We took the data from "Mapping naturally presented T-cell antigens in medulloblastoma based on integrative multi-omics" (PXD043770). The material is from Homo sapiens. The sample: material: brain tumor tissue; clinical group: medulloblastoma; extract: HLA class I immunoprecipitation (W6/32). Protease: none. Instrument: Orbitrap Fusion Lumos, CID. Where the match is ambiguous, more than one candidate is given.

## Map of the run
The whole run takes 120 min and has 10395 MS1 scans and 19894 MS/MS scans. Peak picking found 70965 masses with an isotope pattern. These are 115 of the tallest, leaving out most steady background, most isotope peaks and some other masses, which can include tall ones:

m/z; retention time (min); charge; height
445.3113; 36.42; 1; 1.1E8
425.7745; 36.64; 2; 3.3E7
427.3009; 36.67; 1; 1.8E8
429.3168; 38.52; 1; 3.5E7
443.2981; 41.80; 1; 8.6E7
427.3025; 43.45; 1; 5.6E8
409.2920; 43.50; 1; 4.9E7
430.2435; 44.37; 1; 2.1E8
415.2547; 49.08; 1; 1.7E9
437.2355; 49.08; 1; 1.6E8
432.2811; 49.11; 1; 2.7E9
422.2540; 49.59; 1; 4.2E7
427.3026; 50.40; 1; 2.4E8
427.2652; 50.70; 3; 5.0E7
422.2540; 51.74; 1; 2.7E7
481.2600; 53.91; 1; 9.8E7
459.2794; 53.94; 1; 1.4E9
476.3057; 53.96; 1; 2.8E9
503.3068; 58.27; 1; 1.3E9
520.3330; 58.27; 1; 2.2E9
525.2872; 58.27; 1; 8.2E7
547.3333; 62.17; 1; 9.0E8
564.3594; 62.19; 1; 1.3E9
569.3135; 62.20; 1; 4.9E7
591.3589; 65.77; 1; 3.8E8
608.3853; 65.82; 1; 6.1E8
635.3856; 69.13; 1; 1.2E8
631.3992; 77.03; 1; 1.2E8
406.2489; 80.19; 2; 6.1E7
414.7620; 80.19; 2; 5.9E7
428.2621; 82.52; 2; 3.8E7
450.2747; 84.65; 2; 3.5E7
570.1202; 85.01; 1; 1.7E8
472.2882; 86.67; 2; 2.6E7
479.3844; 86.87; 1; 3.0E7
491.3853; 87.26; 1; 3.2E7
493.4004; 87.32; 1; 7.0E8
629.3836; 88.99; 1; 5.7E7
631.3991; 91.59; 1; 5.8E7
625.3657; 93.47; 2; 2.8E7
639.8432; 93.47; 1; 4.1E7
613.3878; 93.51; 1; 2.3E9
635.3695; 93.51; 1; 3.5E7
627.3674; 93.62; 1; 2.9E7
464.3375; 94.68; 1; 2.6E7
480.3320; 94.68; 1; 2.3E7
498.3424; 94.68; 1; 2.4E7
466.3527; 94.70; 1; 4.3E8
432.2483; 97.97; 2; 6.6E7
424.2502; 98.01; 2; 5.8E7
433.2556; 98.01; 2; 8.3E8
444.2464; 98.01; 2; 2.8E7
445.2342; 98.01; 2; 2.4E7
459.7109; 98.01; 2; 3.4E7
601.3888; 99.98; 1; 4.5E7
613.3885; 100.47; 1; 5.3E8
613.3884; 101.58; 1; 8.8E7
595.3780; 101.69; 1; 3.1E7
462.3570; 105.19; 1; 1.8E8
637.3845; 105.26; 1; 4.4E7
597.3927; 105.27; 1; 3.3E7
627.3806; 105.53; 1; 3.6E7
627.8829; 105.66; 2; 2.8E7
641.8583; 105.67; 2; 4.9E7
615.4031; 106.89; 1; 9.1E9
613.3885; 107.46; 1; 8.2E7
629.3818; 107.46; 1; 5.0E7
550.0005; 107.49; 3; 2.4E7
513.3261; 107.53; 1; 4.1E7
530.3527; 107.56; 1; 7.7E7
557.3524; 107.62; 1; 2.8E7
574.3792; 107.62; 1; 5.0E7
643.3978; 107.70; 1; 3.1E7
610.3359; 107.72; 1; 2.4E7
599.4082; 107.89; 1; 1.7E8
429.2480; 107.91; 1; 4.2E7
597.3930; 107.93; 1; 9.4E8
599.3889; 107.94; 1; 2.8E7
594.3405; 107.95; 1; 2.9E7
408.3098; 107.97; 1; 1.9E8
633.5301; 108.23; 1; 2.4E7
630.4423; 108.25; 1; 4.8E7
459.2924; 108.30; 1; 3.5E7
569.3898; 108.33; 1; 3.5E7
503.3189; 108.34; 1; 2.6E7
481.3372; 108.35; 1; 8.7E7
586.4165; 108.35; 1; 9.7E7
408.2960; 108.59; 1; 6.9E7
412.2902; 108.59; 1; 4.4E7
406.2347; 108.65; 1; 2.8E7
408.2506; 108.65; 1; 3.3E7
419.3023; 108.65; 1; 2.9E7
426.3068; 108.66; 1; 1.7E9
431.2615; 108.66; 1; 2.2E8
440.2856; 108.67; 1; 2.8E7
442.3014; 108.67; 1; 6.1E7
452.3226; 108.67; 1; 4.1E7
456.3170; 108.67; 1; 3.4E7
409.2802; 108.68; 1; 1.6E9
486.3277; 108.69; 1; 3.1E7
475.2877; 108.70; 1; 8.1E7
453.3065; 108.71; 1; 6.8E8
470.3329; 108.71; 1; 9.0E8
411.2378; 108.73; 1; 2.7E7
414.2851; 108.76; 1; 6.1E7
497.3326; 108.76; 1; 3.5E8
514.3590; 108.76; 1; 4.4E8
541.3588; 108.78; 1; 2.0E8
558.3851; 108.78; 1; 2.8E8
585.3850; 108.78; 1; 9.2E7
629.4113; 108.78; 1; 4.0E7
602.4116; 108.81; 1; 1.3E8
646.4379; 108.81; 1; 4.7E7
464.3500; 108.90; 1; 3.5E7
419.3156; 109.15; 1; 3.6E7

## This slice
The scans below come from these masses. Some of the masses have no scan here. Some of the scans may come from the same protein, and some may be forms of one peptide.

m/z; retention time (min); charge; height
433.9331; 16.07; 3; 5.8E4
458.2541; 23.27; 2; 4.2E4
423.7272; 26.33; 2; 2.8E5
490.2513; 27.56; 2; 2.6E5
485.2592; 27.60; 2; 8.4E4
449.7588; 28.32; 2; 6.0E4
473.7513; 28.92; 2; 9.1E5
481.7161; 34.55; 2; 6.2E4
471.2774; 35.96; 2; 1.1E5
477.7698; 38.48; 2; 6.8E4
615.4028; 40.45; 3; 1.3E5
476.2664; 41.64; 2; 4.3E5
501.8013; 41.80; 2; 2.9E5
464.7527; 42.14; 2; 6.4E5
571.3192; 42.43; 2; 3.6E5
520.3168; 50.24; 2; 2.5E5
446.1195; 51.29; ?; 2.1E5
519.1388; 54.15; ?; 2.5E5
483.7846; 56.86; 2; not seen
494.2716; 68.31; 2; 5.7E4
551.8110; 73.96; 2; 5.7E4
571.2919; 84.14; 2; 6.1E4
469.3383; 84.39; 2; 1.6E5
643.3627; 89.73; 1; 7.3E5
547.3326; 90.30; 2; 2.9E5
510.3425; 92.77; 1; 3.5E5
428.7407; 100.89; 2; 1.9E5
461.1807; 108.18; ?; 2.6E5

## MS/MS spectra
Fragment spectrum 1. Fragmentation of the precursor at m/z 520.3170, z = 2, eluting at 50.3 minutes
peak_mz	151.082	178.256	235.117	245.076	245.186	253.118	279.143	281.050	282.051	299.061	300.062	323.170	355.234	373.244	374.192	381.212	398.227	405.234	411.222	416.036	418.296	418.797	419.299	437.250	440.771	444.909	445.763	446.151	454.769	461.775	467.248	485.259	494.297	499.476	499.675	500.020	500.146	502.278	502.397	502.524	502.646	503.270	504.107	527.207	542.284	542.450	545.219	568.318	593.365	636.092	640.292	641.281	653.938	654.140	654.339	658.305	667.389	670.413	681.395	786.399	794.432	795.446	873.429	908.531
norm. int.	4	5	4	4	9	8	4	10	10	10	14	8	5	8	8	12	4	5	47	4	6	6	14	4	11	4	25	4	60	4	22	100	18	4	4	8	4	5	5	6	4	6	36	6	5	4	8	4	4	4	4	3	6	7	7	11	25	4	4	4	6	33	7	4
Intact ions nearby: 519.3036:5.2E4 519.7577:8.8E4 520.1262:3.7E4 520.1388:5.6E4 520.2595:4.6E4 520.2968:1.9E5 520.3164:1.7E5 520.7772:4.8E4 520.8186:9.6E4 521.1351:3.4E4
First choice: VRNPTVQLL
ID confidence: 0.99
Source protein: Exocyst complex component 3-like protein (EXOC3L1, Q86VI1)
Peak assignments:
245.186 → y2
355.234 → y3-H2O
373.244 → y3
398.227 → b7 2+
445.763 → b8-H2O 2+
454.769 → b8 2+
461.775 → y8-H2O 2+
568.318 → b5
667.389 → b6
670.413 → y6
795.446 → b7
908.531 → b8
Another precursor seems to contribute: DENSVIKSF (2+), giving b2 245.076, y2 253.118, y3 381.212, b4 446.151, y4 494.297, b5 545.219, y5 593.365, b6 658.305, b7 786.399, b8 873.429

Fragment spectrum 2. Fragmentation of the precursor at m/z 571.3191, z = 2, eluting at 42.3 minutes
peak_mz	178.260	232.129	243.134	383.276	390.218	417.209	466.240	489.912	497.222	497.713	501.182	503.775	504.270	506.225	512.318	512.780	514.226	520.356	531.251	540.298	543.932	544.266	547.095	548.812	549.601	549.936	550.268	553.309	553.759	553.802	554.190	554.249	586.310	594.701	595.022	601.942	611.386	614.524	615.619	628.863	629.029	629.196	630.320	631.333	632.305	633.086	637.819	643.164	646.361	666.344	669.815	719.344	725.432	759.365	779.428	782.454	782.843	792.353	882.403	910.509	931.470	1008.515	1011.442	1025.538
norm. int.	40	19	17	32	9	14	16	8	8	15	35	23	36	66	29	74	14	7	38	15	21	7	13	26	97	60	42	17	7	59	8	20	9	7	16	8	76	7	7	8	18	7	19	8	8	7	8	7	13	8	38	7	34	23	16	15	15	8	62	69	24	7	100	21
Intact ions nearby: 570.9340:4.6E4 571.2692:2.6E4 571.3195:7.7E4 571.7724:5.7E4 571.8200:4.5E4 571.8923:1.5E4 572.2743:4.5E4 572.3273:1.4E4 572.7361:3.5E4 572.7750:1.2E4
First choice: RLIEVNGQNV
ID confidence: 0.99
Source protein: Na(+)/H(+) exchange regulatory cofactor NHE-RF2 (NHERF2, Q15599)
Peak assignments:
232.129 → y2
383.276 → b3
417.209 → y4
503.775 → b9-H2O 2+
504.270 → b9-NH3 2+
512.318 → b4
512.780 → b9 2+
514.226 → y5-NH3
531.251 → y5
611.386 → b5
630.320 → y6
725.432 → b6
759.365 → y7
782.454 → b7
910.509 → b8

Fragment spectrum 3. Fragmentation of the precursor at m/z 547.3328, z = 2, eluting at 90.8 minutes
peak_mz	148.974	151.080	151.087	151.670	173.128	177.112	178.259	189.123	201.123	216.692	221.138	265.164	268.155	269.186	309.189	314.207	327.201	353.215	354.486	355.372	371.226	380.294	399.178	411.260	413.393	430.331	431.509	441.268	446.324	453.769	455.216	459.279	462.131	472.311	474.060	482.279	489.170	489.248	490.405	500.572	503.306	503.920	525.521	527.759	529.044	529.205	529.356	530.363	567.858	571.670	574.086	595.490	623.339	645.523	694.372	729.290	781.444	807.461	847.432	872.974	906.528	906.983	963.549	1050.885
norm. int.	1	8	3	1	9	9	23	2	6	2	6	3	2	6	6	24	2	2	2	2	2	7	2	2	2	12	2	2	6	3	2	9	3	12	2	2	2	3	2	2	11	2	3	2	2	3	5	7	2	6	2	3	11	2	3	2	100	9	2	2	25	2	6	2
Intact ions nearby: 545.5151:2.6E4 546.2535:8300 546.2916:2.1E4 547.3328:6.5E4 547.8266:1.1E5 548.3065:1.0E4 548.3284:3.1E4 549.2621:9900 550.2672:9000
First choice: unassigned
A peptide near this m/z would explain some peaks: SLLPPDALVGL (2+), giving y2 189.123, b2 201.123, b3 314.207, b4 411.260, y5 472.311, b6 623.339, y8 781.444, b8 807.461, b9 906.528, b10 963.549

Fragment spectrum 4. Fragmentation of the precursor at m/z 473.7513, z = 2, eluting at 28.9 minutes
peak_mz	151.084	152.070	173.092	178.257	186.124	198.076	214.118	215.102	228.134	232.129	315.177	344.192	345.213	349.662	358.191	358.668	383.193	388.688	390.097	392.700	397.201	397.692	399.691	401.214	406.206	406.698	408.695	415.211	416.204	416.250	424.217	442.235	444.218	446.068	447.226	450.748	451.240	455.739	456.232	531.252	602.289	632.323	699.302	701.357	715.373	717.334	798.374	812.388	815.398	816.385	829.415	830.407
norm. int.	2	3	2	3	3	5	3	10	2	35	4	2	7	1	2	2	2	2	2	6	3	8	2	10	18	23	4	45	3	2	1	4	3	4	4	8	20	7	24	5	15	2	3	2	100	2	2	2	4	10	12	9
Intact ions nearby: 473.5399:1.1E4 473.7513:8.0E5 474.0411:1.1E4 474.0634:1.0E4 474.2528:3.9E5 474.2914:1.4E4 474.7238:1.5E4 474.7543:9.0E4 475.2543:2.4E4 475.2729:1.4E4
First choice: GTRESAINV
ID confidence: 0.99
Source protein: Stomatin-like protein 2, mitochondrial (STOML2, Q9UJZ1)
Peak assignments:
214.118 → y2-H2O
215.102 → y2-NH3
228.134 → internal IN
232.129 → y2
315.177 → b3
345.213 → y3
358.191 → b7 2+
406.206 → b8-H2O 2+
406.698 → b8-NH3 2+
415.211 → b8 2+
416.250 → y4
444.218 → b4
531.252 → b5
602.289 → b6
632.323 → y6
715.373 → b7
812.388 → b8-NH3
829.415 → b8

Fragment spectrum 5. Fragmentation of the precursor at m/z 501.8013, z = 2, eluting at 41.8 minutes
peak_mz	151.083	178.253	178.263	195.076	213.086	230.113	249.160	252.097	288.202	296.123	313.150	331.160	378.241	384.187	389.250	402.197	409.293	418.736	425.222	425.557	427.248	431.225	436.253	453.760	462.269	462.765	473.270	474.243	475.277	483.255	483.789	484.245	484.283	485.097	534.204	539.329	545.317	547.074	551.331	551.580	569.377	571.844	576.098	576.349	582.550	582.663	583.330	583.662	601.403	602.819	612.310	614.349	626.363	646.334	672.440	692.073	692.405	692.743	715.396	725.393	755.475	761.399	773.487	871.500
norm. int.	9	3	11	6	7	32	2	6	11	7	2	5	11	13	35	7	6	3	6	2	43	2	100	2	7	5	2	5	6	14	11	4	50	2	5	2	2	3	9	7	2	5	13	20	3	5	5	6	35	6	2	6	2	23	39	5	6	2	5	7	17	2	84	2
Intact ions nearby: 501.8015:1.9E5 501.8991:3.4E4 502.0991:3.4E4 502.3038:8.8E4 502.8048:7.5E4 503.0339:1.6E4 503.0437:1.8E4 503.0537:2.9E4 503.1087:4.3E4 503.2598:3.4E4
First choice: TQTAVITRI
ID confidence: 0.99
Source protein: Protein FAM83D (FAM83D, Q9H4H8)
Peak assignments:
213.086 → b2-NH3
230.113 → b2
288.202 → y2
313.150 → b3-H2O
331.160 → b3
378.241 → y7-H2O 2+
384.187 → b4-H2O
389.250 → y3
402.197 → b4
427.248 → b8-H2O 2+
436.253 → b8 2+
483.255 → b5-H2O
601.403 → y5
614.349 → b6
672.440 → y6
715.396 → b7
755.475 → y7-H2O
773.487 → y7
871.500 → b8

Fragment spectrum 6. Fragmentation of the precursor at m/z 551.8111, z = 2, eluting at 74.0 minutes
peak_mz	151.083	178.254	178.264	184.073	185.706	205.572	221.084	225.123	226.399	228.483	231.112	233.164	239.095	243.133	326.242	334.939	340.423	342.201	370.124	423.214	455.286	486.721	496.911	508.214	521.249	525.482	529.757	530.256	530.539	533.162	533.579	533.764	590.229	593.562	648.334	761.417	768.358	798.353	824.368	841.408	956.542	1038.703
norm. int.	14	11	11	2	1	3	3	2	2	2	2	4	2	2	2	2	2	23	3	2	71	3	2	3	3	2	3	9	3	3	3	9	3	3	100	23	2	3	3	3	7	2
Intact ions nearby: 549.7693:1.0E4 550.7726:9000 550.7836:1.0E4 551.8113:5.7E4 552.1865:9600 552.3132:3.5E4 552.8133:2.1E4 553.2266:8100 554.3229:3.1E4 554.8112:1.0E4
First choice: [+42.0106]-SLVIPEKFQ
ID confidence: 0.95
Source protein: Small ribosomal subunit protein uS13 (RPS18, P62269)
Peak assignments:
225.123 → b2-H2O
243.133 → b2
326.242 → internal LVI
342.201 → b3
455.286 → b4
648.334 → y5
761.417 → y6
956.542 → b8

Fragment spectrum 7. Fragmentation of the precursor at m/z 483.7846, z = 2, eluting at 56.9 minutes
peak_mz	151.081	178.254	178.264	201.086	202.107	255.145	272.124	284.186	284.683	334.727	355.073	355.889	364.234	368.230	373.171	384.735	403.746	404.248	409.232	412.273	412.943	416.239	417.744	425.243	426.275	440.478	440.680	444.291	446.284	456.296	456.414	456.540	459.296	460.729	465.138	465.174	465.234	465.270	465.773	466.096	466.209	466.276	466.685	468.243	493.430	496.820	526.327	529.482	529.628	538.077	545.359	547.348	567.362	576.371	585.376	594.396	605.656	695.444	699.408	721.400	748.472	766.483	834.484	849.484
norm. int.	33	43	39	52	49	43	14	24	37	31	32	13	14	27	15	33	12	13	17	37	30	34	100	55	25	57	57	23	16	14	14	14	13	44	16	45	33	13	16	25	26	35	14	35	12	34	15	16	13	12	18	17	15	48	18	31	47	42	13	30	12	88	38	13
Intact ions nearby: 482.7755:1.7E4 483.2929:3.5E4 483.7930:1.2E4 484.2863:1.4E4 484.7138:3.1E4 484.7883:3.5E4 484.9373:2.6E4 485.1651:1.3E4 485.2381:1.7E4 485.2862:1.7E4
First choice: AEATIILHV
ID confidence: 0.99
Source protein: Basement membrane-specific heparan sulfate proteoglycan core protein (HSPG2, P98160)
Peak assignments:
201.086 → b2
255.145 → y2
272.124 → b3
364.234 → internal ILH
368.230 → y3
373.171 → b4
416.239 → b8-H2O 2+
425.243 → b8 2+
468.243 → b5-H2O
594.396 → y5
695.444 → y6
748.472 → y7-H2O
766.483 → y7
849.484 → b8

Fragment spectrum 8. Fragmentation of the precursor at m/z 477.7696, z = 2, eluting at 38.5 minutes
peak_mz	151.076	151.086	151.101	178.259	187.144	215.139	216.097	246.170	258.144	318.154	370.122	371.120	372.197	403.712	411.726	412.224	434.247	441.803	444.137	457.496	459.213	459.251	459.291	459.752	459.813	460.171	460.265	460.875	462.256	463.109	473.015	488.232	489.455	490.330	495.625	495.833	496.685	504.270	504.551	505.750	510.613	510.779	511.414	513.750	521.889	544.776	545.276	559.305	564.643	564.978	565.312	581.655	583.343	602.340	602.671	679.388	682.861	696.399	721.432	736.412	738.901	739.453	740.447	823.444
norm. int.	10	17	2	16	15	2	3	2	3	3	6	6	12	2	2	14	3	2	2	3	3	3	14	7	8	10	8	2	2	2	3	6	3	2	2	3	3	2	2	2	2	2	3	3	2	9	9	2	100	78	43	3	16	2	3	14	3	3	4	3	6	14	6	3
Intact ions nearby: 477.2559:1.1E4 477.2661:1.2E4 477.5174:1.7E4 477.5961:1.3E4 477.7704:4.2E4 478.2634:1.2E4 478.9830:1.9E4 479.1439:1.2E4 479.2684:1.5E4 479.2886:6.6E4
First choice: SQRPPIGSI
ID confidence: 0.90
Source protein: Dysbindin domain-containing protein 2 (DBNDD2, Q9BQY9)
Peak assignments:
216.097 → b2
258.144 → y3-H2O
372.197 → b3
403.712 → b8-NH3 2+
412.224 → b8 2+
583.343 → y6
679.388 → b6
721.432 → y7-H2O
736.412 → b7
739.453 → y7
823.444 → b8

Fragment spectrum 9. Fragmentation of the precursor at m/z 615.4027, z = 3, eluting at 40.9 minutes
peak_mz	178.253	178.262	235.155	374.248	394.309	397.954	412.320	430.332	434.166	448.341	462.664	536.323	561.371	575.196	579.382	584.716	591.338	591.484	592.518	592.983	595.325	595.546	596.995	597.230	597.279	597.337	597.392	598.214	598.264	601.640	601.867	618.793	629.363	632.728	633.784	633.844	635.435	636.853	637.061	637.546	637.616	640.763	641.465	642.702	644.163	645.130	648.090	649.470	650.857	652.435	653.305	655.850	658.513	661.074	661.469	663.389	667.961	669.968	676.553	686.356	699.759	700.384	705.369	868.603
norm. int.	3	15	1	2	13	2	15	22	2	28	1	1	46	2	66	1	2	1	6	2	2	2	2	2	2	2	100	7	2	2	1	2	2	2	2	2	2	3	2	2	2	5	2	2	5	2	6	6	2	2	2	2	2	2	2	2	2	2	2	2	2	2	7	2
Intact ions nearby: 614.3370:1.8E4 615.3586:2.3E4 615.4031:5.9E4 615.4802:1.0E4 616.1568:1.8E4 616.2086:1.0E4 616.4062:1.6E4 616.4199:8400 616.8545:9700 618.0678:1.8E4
First choice: unassigned

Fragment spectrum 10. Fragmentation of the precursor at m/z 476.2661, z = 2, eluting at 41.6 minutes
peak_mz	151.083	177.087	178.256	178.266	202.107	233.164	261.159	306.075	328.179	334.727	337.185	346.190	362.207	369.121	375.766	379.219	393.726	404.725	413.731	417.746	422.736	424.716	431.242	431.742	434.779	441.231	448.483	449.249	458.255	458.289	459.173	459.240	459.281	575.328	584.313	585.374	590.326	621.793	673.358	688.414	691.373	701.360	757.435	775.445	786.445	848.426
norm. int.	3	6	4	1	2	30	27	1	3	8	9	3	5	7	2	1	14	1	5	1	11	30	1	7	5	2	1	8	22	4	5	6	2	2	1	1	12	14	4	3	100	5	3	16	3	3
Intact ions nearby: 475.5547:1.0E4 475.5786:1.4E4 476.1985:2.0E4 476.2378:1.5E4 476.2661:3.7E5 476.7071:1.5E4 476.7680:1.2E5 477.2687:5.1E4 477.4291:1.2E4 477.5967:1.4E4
First choice: FLTGRLSSA
ID confidence: 0.99
Source protein: Low-density lipoprotein receptor-related protein 3 (LRP3, O75074)
Peak assignments:
177.087 → y2
233.164 → a2
261.159 → b2
337.185 → y7-H2O 2+
346.190 → y7 2+
362.207 → b3
379.219 → b7-H2O 2+
393.726 → y8-H2O 2+
422.736 → b8-H2O 2+
431.742 → b8 2+
575.328 → b5
590.326 → y6
673.358 → y7-H2O
688.414 → b6
691.373 → y7
757.435 → b7-H2O
775.445 → b7
786.445 → y8-H2O

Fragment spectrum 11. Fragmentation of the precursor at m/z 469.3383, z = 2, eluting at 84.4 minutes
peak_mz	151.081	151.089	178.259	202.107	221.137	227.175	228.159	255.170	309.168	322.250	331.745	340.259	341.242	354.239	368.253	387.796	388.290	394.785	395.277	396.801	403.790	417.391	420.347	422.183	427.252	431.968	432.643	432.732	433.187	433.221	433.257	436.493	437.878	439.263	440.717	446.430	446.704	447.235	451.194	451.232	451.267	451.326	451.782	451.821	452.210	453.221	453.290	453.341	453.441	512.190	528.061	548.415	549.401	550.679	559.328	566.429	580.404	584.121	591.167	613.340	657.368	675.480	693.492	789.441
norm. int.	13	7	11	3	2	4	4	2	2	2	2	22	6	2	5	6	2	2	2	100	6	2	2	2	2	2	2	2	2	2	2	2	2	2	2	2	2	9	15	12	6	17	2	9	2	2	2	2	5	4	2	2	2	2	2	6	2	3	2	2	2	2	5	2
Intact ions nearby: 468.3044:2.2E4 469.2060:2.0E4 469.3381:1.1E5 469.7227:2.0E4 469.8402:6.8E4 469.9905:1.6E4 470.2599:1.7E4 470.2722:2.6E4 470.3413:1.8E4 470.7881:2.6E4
First choice: [+42.0106]-VLLLVILI
ID confidence: 0.15
Alternative assignments: [+42.0106]-VLLLVLIL [0.15]; [+42.0106]-VIILVIIL [0.15]; [+42.0106]-VLLLVILL [0.15]; none of these [0.40]
Mass alone cannot separate the I and L versions.
Source protein: Complement C1q-like protein 3 (C1QL3, Q5VWW1) (or a close relative), if the peptide is right
Peak assignments, assuming the first:
227.175 → a2
255.170 → b2
340.259 → a3
368.253 → b3
580.404 → b5
675.480 → b6-H2O
693.492 → b6

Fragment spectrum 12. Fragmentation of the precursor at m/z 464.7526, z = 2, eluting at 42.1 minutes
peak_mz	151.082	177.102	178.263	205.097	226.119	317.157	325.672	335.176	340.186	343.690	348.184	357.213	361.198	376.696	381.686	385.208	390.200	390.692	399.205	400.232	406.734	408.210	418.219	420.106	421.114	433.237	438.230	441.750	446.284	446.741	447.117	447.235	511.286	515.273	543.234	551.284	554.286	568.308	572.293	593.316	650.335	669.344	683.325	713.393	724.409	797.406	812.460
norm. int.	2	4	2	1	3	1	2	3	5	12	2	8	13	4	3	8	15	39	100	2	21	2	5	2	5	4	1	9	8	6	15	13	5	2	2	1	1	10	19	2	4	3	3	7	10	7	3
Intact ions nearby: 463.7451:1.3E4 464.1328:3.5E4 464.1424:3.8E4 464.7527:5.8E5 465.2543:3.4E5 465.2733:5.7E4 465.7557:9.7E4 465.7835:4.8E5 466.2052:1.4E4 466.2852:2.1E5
First choice: GFRGPGPQL
ID confidence: 0.99
Source protein: Chromogranin-A (CHGA, P10645)
Peak assignments:
177.102 → a2
205.097 → b2
226.119 → internal PQ
335.176 → b7 2+
340.186 → y3-NH3
357.213 → y3
361.198 → b3
390.200 → b8-H2O 2+
390.692 → b8-NH3 2+
399.205 → b8 2+
418.219 → b4
511.286 → y5
515.273 → b5
551.284 → y6-NH3
554.286 → b6-H2O
568.308 → y6
572.293 → b6
669.344 → b7
724.409 → y7
797.406 → b8

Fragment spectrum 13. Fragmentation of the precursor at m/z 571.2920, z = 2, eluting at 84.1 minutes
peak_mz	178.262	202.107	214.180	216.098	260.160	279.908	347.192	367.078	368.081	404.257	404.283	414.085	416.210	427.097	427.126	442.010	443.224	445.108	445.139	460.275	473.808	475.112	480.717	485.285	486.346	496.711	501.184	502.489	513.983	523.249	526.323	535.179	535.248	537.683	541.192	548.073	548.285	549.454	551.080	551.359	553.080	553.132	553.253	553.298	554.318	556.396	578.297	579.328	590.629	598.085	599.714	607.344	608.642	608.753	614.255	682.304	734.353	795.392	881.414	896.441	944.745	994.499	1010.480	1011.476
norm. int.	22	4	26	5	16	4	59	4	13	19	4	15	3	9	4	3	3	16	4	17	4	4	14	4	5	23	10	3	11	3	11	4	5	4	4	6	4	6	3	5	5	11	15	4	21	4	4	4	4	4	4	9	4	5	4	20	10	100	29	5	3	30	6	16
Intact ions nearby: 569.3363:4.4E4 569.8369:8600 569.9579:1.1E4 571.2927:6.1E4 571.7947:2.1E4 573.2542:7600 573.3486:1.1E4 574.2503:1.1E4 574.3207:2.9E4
First choice: YLEEFITNI
ID confidence: 0.99
Source protein: Exocyst complex component 6B (EXOC6B, Q9Y2D4)
Peak assignments:
347.192 → y3
460.275 → y4
607.344 → y5
682.304 → b5
795.392 → b6
896.441 → b7
1010.480 → b8

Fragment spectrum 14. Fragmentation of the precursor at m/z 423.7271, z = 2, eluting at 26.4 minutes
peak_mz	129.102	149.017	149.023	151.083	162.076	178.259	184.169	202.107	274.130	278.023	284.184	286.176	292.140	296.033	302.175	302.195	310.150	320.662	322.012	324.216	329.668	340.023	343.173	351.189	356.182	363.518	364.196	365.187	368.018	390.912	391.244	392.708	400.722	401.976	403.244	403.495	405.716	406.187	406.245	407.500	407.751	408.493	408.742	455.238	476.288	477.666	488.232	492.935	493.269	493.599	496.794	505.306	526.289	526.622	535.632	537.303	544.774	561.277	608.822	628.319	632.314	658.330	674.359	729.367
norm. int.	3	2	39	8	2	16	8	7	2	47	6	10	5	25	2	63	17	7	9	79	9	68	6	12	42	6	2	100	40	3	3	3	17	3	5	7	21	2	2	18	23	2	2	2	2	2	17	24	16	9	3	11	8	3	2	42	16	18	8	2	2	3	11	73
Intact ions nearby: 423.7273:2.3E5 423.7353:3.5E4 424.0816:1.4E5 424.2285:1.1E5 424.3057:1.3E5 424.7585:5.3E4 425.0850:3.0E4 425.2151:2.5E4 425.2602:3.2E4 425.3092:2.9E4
First choice: ATHPPGPAV
ID confidence: 0.99
Source protein: Ribosomal RNA processing protein 1 homolog B (RRP1B, Q14684)
Peak assignments:
286.176 → y3
292.140 → b3-H2O
310.150 → b3
320.662 → b7-H2O 2+
329.668 → b7 2+
356.182 → b8-H2O 2+
365.187 → b8 2+
537.303 → y6
561.277 → b6
658.330 → b7
674.359 → y7
729.367 → b8

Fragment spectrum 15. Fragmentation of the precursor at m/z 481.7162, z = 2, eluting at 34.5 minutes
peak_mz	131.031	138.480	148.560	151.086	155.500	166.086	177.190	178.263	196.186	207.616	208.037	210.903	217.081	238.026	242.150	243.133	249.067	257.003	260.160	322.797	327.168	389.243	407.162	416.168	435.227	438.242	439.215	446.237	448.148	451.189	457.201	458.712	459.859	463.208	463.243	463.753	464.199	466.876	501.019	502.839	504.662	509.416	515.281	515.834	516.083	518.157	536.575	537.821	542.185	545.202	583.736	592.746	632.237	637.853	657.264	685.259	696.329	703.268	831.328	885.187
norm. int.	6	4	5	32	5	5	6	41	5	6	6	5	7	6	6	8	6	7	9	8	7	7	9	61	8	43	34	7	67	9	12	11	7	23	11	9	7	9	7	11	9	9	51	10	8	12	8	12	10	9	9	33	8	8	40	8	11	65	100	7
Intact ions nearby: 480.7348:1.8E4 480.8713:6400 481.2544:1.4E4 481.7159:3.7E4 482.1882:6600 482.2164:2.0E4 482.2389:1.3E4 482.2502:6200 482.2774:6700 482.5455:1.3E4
First choice: GQM[+15.9949]DPSAQI
ID confidence: 0.99
Source protein: Integrator complex subunit 1 (INTS1, Q8N201)
Peak assignments:
242.150 → y2-H2O
243.133 → y2-NH3
260.160 → y2
448.148 → b4
515.281 → y5
545.202 → b5
632.237 → b6
685.259 → b7-H2O
703.268 → b7
831.328 → b8

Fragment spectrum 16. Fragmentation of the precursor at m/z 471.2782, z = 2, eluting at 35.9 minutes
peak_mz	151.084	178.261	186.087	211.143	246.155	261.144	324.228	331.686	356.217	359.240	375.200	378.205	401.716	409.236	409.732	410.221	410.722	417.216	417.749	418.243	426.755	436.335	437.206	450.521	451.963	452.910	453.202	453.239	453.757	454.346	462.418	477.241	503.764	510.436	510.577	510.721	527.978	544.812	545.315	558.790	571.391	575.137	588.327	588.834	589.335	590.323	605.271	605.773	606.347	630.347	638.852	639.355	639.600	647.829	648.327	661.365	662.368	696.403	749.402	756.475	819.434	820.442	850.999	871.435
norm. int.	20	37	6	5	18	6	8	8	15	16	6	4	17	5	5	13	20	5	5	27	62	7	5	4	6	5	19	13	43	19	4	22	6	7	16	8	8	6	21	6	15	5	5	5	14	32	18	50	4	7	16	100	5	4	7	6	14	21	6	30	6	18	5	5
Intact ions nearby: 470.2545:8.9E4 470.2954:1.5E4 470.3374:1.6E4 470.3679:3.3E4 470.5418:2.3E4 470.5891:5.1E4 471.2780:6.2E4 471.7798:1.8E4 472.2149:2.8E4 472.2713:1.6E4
First choice: GQGQVLLRA
ID confidence: 0.85
Alternative assignments: none of these [0.15]
Source protein: Extended synaptotagmin-1 (ESYT1, Q9BSJ8)
Peak assignments:
186.087 → b2
246.155 → y2
359.240 → y3
417.749 → b8-H2O 2+
418.243 → b8-NH3 2+
426.755 → b8 2+
571.391 → y5
696.403 → b7
756.475 → y7

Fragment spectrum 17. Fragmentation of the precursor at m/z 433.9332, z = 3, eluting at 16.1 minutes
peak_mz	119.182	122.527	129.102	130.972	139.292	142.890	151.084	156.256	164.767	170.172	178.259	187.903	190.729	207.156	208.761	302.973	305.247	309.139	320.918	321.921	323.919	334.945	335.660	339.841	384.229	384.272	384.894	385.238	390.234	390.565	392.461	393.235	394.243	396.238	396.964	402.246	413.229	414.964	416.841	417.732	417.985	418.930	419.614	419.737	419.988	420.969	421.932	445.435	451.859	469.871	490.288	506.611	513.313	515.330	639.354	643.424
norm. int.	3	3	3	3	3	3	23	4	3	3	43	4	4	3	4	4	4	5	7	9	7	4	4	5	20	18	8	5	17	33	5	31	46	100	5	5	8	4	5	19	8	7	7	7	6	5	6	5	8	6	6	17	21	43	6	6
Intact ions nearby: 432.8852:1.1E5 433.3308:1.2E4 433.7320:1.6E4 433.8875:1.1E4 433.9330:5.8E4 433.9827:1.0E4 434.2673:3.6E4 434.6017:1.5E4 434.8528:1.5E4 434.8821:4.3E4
First choice: RVKEGSKIRNL
ID confidence: 0.99
Source protein: Ribonuclease P protein subunit p25 (RPP25, Q9BUL9)
Peak assignments:
384.229 → b7-H2O 2+
384.272 → b3
385.238 → y7-H2O 2+
393.235 → b7 2+
394.243 → y7 2+
402.246 → y3
513.313 → b4
515.330 → y4
639.354 → b6-H2O
643.424 → y5

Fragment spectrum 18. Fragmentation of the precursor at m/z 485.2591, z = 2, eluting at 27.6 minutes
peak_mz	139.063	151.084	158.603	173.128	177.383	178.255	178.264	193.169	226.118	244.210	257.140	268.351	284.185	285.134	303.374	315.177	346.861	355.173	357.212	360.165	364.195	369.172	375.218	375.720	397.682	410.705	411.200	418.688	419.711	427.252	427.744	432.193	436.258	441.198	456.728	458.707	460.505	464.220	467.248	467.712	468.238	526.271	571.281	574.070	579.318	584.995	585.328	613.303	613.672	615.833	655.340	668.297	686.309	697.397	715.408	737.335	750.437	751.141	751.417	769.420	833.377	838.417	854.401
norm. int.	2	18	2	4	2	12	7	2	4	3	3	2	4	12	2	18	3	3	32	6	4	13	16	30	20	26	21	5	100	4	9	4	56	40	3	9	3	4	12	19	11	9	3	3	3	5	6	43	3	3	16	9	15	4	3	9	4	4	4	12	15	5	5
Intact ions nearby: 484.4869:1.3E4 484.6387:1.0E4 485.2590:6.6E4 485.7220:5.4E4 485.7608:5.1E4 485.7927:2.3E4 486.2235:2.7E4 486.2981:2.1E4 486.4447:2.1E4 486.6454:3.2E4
First choice: ASRPNSPQL
ID confidence: 0.90
Source protein: Transcription factor E2F4 (E2F4, Q16254)
Peak assignments:
315.177 → b3
357.212 → y3
410.705 → b8-H2O 2+
411.200 → b8-NH3 2+
419.711 → b8 2+
526.271 → b5
613.303 → b6
655.340 → y6
838.417 → b8

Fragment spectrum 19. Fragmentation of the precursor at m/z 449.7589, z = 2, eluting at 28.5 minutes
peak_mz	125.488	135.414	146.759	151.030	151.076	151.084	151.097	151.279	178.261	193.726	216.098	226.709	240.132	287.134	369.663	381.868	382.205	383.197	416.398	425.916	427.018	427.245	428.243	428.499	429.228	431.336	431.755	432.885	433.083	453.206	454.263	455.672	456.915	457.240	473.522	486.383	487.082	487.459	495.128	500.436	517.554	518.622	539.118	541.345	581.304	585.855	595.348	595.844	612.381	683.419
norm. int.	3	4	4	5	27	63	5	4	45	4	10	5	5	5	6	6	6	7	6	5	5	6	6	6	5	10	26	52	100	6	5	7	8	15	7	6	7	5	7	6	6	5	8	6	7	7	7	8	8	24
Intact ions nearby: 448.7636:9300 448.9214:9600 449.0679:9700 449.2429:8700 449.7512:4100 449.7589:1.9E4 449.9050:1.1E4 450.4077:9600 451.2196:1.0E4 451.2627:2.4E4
First choice: SQAAVPARV
ID confidence: 0.60
Alternative assignments: SQAGIPVRA [0.25]
More than one peptide fits the precursor and some of the fragments.
Source protein: Gamma-aminobutyric acid receptor subunit delta (GABRD, O14764), if the peptide is right
Peak assignments, assuming the first:
216.098 → b2
287.134 → b3
457.240 → b5
541.345 → y5
612.381 → y6
683.419 → y7

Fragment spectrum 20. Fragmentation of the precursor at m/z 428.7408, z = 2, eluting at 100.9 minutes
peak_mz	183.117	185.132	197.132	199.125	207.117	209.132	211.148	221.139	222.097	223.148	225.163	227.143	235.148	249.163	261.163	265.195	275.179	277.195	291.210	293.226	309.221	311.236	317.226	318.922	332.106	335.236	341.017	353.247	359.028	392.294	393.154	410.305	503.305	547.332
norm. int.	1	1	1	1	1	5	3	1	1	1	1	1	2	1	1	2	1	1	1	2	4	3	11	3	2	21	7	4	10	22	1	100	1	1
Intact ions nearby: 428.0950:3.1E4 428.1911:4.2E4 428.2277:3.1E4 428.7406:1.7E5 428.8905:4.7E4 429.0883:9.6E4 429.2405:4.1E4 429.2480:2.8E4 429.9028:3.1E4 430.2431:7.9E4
First choice: unidentified

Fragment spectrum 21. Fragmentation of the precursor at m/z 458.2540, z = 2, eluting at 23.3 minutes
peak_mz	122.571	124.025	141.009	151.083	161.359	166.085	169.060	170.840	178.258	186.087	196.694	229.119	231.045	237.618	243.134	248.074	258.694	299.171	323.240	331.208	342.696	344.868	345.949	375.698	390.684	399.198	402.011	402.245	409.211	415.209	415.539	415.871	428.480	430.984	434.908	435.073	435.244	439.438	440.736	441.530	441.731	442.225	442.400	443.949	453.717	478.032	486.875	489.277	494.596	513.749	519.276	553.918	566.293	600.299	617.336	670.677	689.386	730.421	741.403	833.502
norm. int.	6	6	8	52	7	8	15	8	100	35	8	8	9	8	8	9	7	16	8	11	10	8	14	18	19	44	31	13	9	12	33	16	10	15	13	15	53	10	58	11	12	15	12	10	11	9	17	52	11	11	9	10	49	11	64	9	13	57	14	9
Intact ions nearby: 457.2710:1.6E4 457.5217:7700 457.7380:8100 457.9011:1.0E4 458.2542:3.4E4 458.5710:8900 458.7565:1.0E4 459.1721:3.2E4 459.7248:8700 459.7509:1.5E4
First choice: GQLQSARGV
ID confidence: 0.99
Source protein: LIM and cysteine-rich domains protein 1 (LMCD1, Q9NZU5)
Peak assignments:
169.060 → b2-NH3
186.087 → b2
299.171 → b3
331.208 → y3
402.245 → y4
489.277 → y5
617.336 → y6
730.421 → y7
741.403 → b7

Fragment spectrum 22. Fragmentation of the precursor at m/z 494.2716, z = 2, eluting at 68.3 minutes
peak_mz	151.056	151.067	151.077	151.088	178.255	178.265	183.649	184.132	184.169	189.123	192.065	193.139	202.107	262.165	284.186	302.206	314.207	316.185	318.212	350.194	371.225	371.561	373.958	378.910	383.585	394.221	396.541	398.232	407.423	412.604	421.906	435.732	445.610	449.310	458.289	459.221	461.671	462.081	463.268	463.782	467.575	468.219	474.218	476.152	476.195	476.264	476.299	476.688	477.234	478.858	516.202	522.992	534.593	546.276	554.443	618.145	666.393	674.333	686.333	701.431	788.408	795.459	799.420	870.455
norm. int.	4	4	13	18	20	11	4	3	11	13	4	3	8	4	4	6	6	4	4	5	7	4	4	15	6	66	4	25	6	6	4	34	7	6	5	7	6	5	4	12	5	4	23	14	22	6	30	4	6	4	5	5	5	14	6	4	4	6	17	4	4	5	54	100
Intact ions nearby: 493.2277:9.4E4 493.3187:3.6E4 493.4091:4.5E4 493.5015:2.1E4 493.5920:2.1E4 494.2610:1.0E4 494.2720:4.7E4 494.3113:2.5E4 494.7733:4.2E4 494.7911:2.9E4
First choice: SLIQDEIAV
ID confidence: 0.99
Source protein: Microtubule-associated protein 2 (MAP2, P11137)
Peak assignments:
189.123 → y2
302.206 → y3
314.207 → b3
546.276 → y5
674.333 → y6
686.333 → b6
799.420 → b7
870.455 → b8

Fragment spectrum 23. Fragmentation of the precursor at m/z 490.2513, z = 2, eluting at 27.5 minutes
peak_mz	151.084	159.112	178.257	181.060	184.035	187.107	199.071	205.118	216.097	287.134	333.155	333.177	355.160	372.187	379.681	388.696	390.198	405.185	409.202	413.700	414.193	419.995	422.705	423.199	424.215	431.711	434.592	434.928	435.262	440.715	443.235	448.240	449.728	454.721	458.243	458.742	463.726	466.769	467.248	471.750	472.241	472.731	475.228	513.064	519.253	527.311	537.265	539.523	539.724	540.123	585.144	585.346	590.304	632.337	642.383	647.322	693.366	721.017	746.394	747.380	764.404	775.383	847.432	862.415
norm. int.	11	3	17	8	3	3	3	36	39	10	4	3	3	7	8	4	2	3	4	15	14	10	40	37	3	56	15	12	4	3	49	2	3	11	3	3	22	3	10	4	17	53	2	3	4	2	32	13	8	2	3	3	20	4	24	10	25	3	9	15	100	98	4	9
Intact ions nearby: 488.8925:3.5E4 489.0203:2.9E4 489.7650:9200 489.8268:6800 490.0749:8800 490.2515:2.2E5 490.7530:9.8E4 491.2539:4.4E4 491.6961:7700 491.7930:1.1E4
First choice: SQARFGQSV
ID confidence: 0.99
Source protein: BLOC-1-related complex subunit 7 (BORCS7, Q96B45)
Peak assignments:
187.107 → y2-H2O
199.071 → b2-NH3
205.118 → y2
216.097 → b2
287.134 → b3
333.155 → internal FGQ
333.177 → y3
372.187 → y4-H2O
379.681 → b7-NH3 2+
390.198 → y4
422.705 → b8-H2O 2+
423.199 → b8-NH3 2+
431.711 → b8 2+
443.235 → b4
519.253 → y5-H2O
537.265 → y5
590.304 → b5
647.322 → b6
693.366 → y6
746.394 → y7-H2O
747.380 → y7-NH3
764.404 → y7
775.383 → b7
862.415 → b8

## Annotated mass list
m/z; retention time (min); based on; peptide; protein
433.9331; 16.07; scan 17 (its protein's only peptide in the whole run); RVKEGSKIRNL; RPP25 (rests on one peptide)
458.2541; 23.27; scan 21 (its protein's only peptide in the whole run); GQLQSARGV; LMCD1 (rests on one peptide)
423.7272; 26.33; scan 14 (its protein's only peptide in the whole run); ATHPPGPAV; RRP1B (rests on one peptide)
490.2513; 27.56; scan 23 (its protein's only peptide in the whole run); SQARFGQSV; BORCS7 (rests on one peptide)
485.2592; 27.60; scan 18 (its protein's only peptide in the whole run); ASRPNSPQL; E2F4 (rests on one peptide)
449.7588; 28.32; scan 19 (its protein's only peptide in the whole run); SQAAVPARV (uncertain); GABRD, if the peptide is right (rests on one peptide)
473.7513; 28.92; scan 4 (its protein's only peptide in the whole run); GTRESAINV; STOML2 (rests on one peptide)
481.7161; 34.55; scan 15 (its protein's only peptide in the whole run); GQM[+15.9949]DPSAQI; INTS1 (rests on one peptide)
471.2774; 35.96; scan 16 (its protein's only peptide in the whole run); GQGQVLLRA; ESYT1 (rests on one peptide)
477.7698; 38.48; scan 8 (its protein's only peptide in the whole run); SQRPPIGSI; DBNDD2 (rests on one peptide)
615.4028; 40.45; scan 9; no label; -
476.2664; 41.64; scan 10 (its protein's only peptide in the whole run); FLTGRLSSA; LRP3 (rests on one peptide)
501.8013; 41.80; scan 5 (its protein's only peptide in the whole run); TQTAVITRI; FAM83D (rests on one peptide)
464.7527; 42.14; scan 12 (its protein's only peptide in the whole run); GFRGPGPQL; CHGA (rests on one peptide)
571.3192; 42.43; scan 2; RLIEVNGQNV; NHERF2
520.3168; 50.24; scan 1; VRNPTVQLL; EXOC3L1
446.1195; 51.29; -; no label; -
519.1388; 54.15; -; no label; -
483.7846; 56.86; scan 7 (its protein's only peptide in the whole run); AEATIILHV; HSPG2 (rests on one peptide)
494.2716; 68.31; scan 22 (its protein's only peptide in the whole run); SLIQDEIAV; MAP2 (rests on one peptide)
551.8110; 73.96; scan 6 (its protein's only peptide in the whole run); [+42.0106]-SLVIPEKFQ; RPS18 (rests on one peptide)
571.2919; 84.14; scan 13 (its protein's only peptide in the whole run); YLEEFITNI; EXOC6B (rests on one peptide)
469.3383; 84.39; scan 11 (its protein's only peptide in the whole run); [+42.0106]-VLLLVILI (only a guess); C1QL3 (or a close relative), if the peptide is right (rests on one peptide)
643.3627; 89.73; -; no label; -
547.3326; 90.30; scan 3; no label; -
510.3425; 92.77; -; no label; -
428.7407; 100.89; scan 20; no label; -
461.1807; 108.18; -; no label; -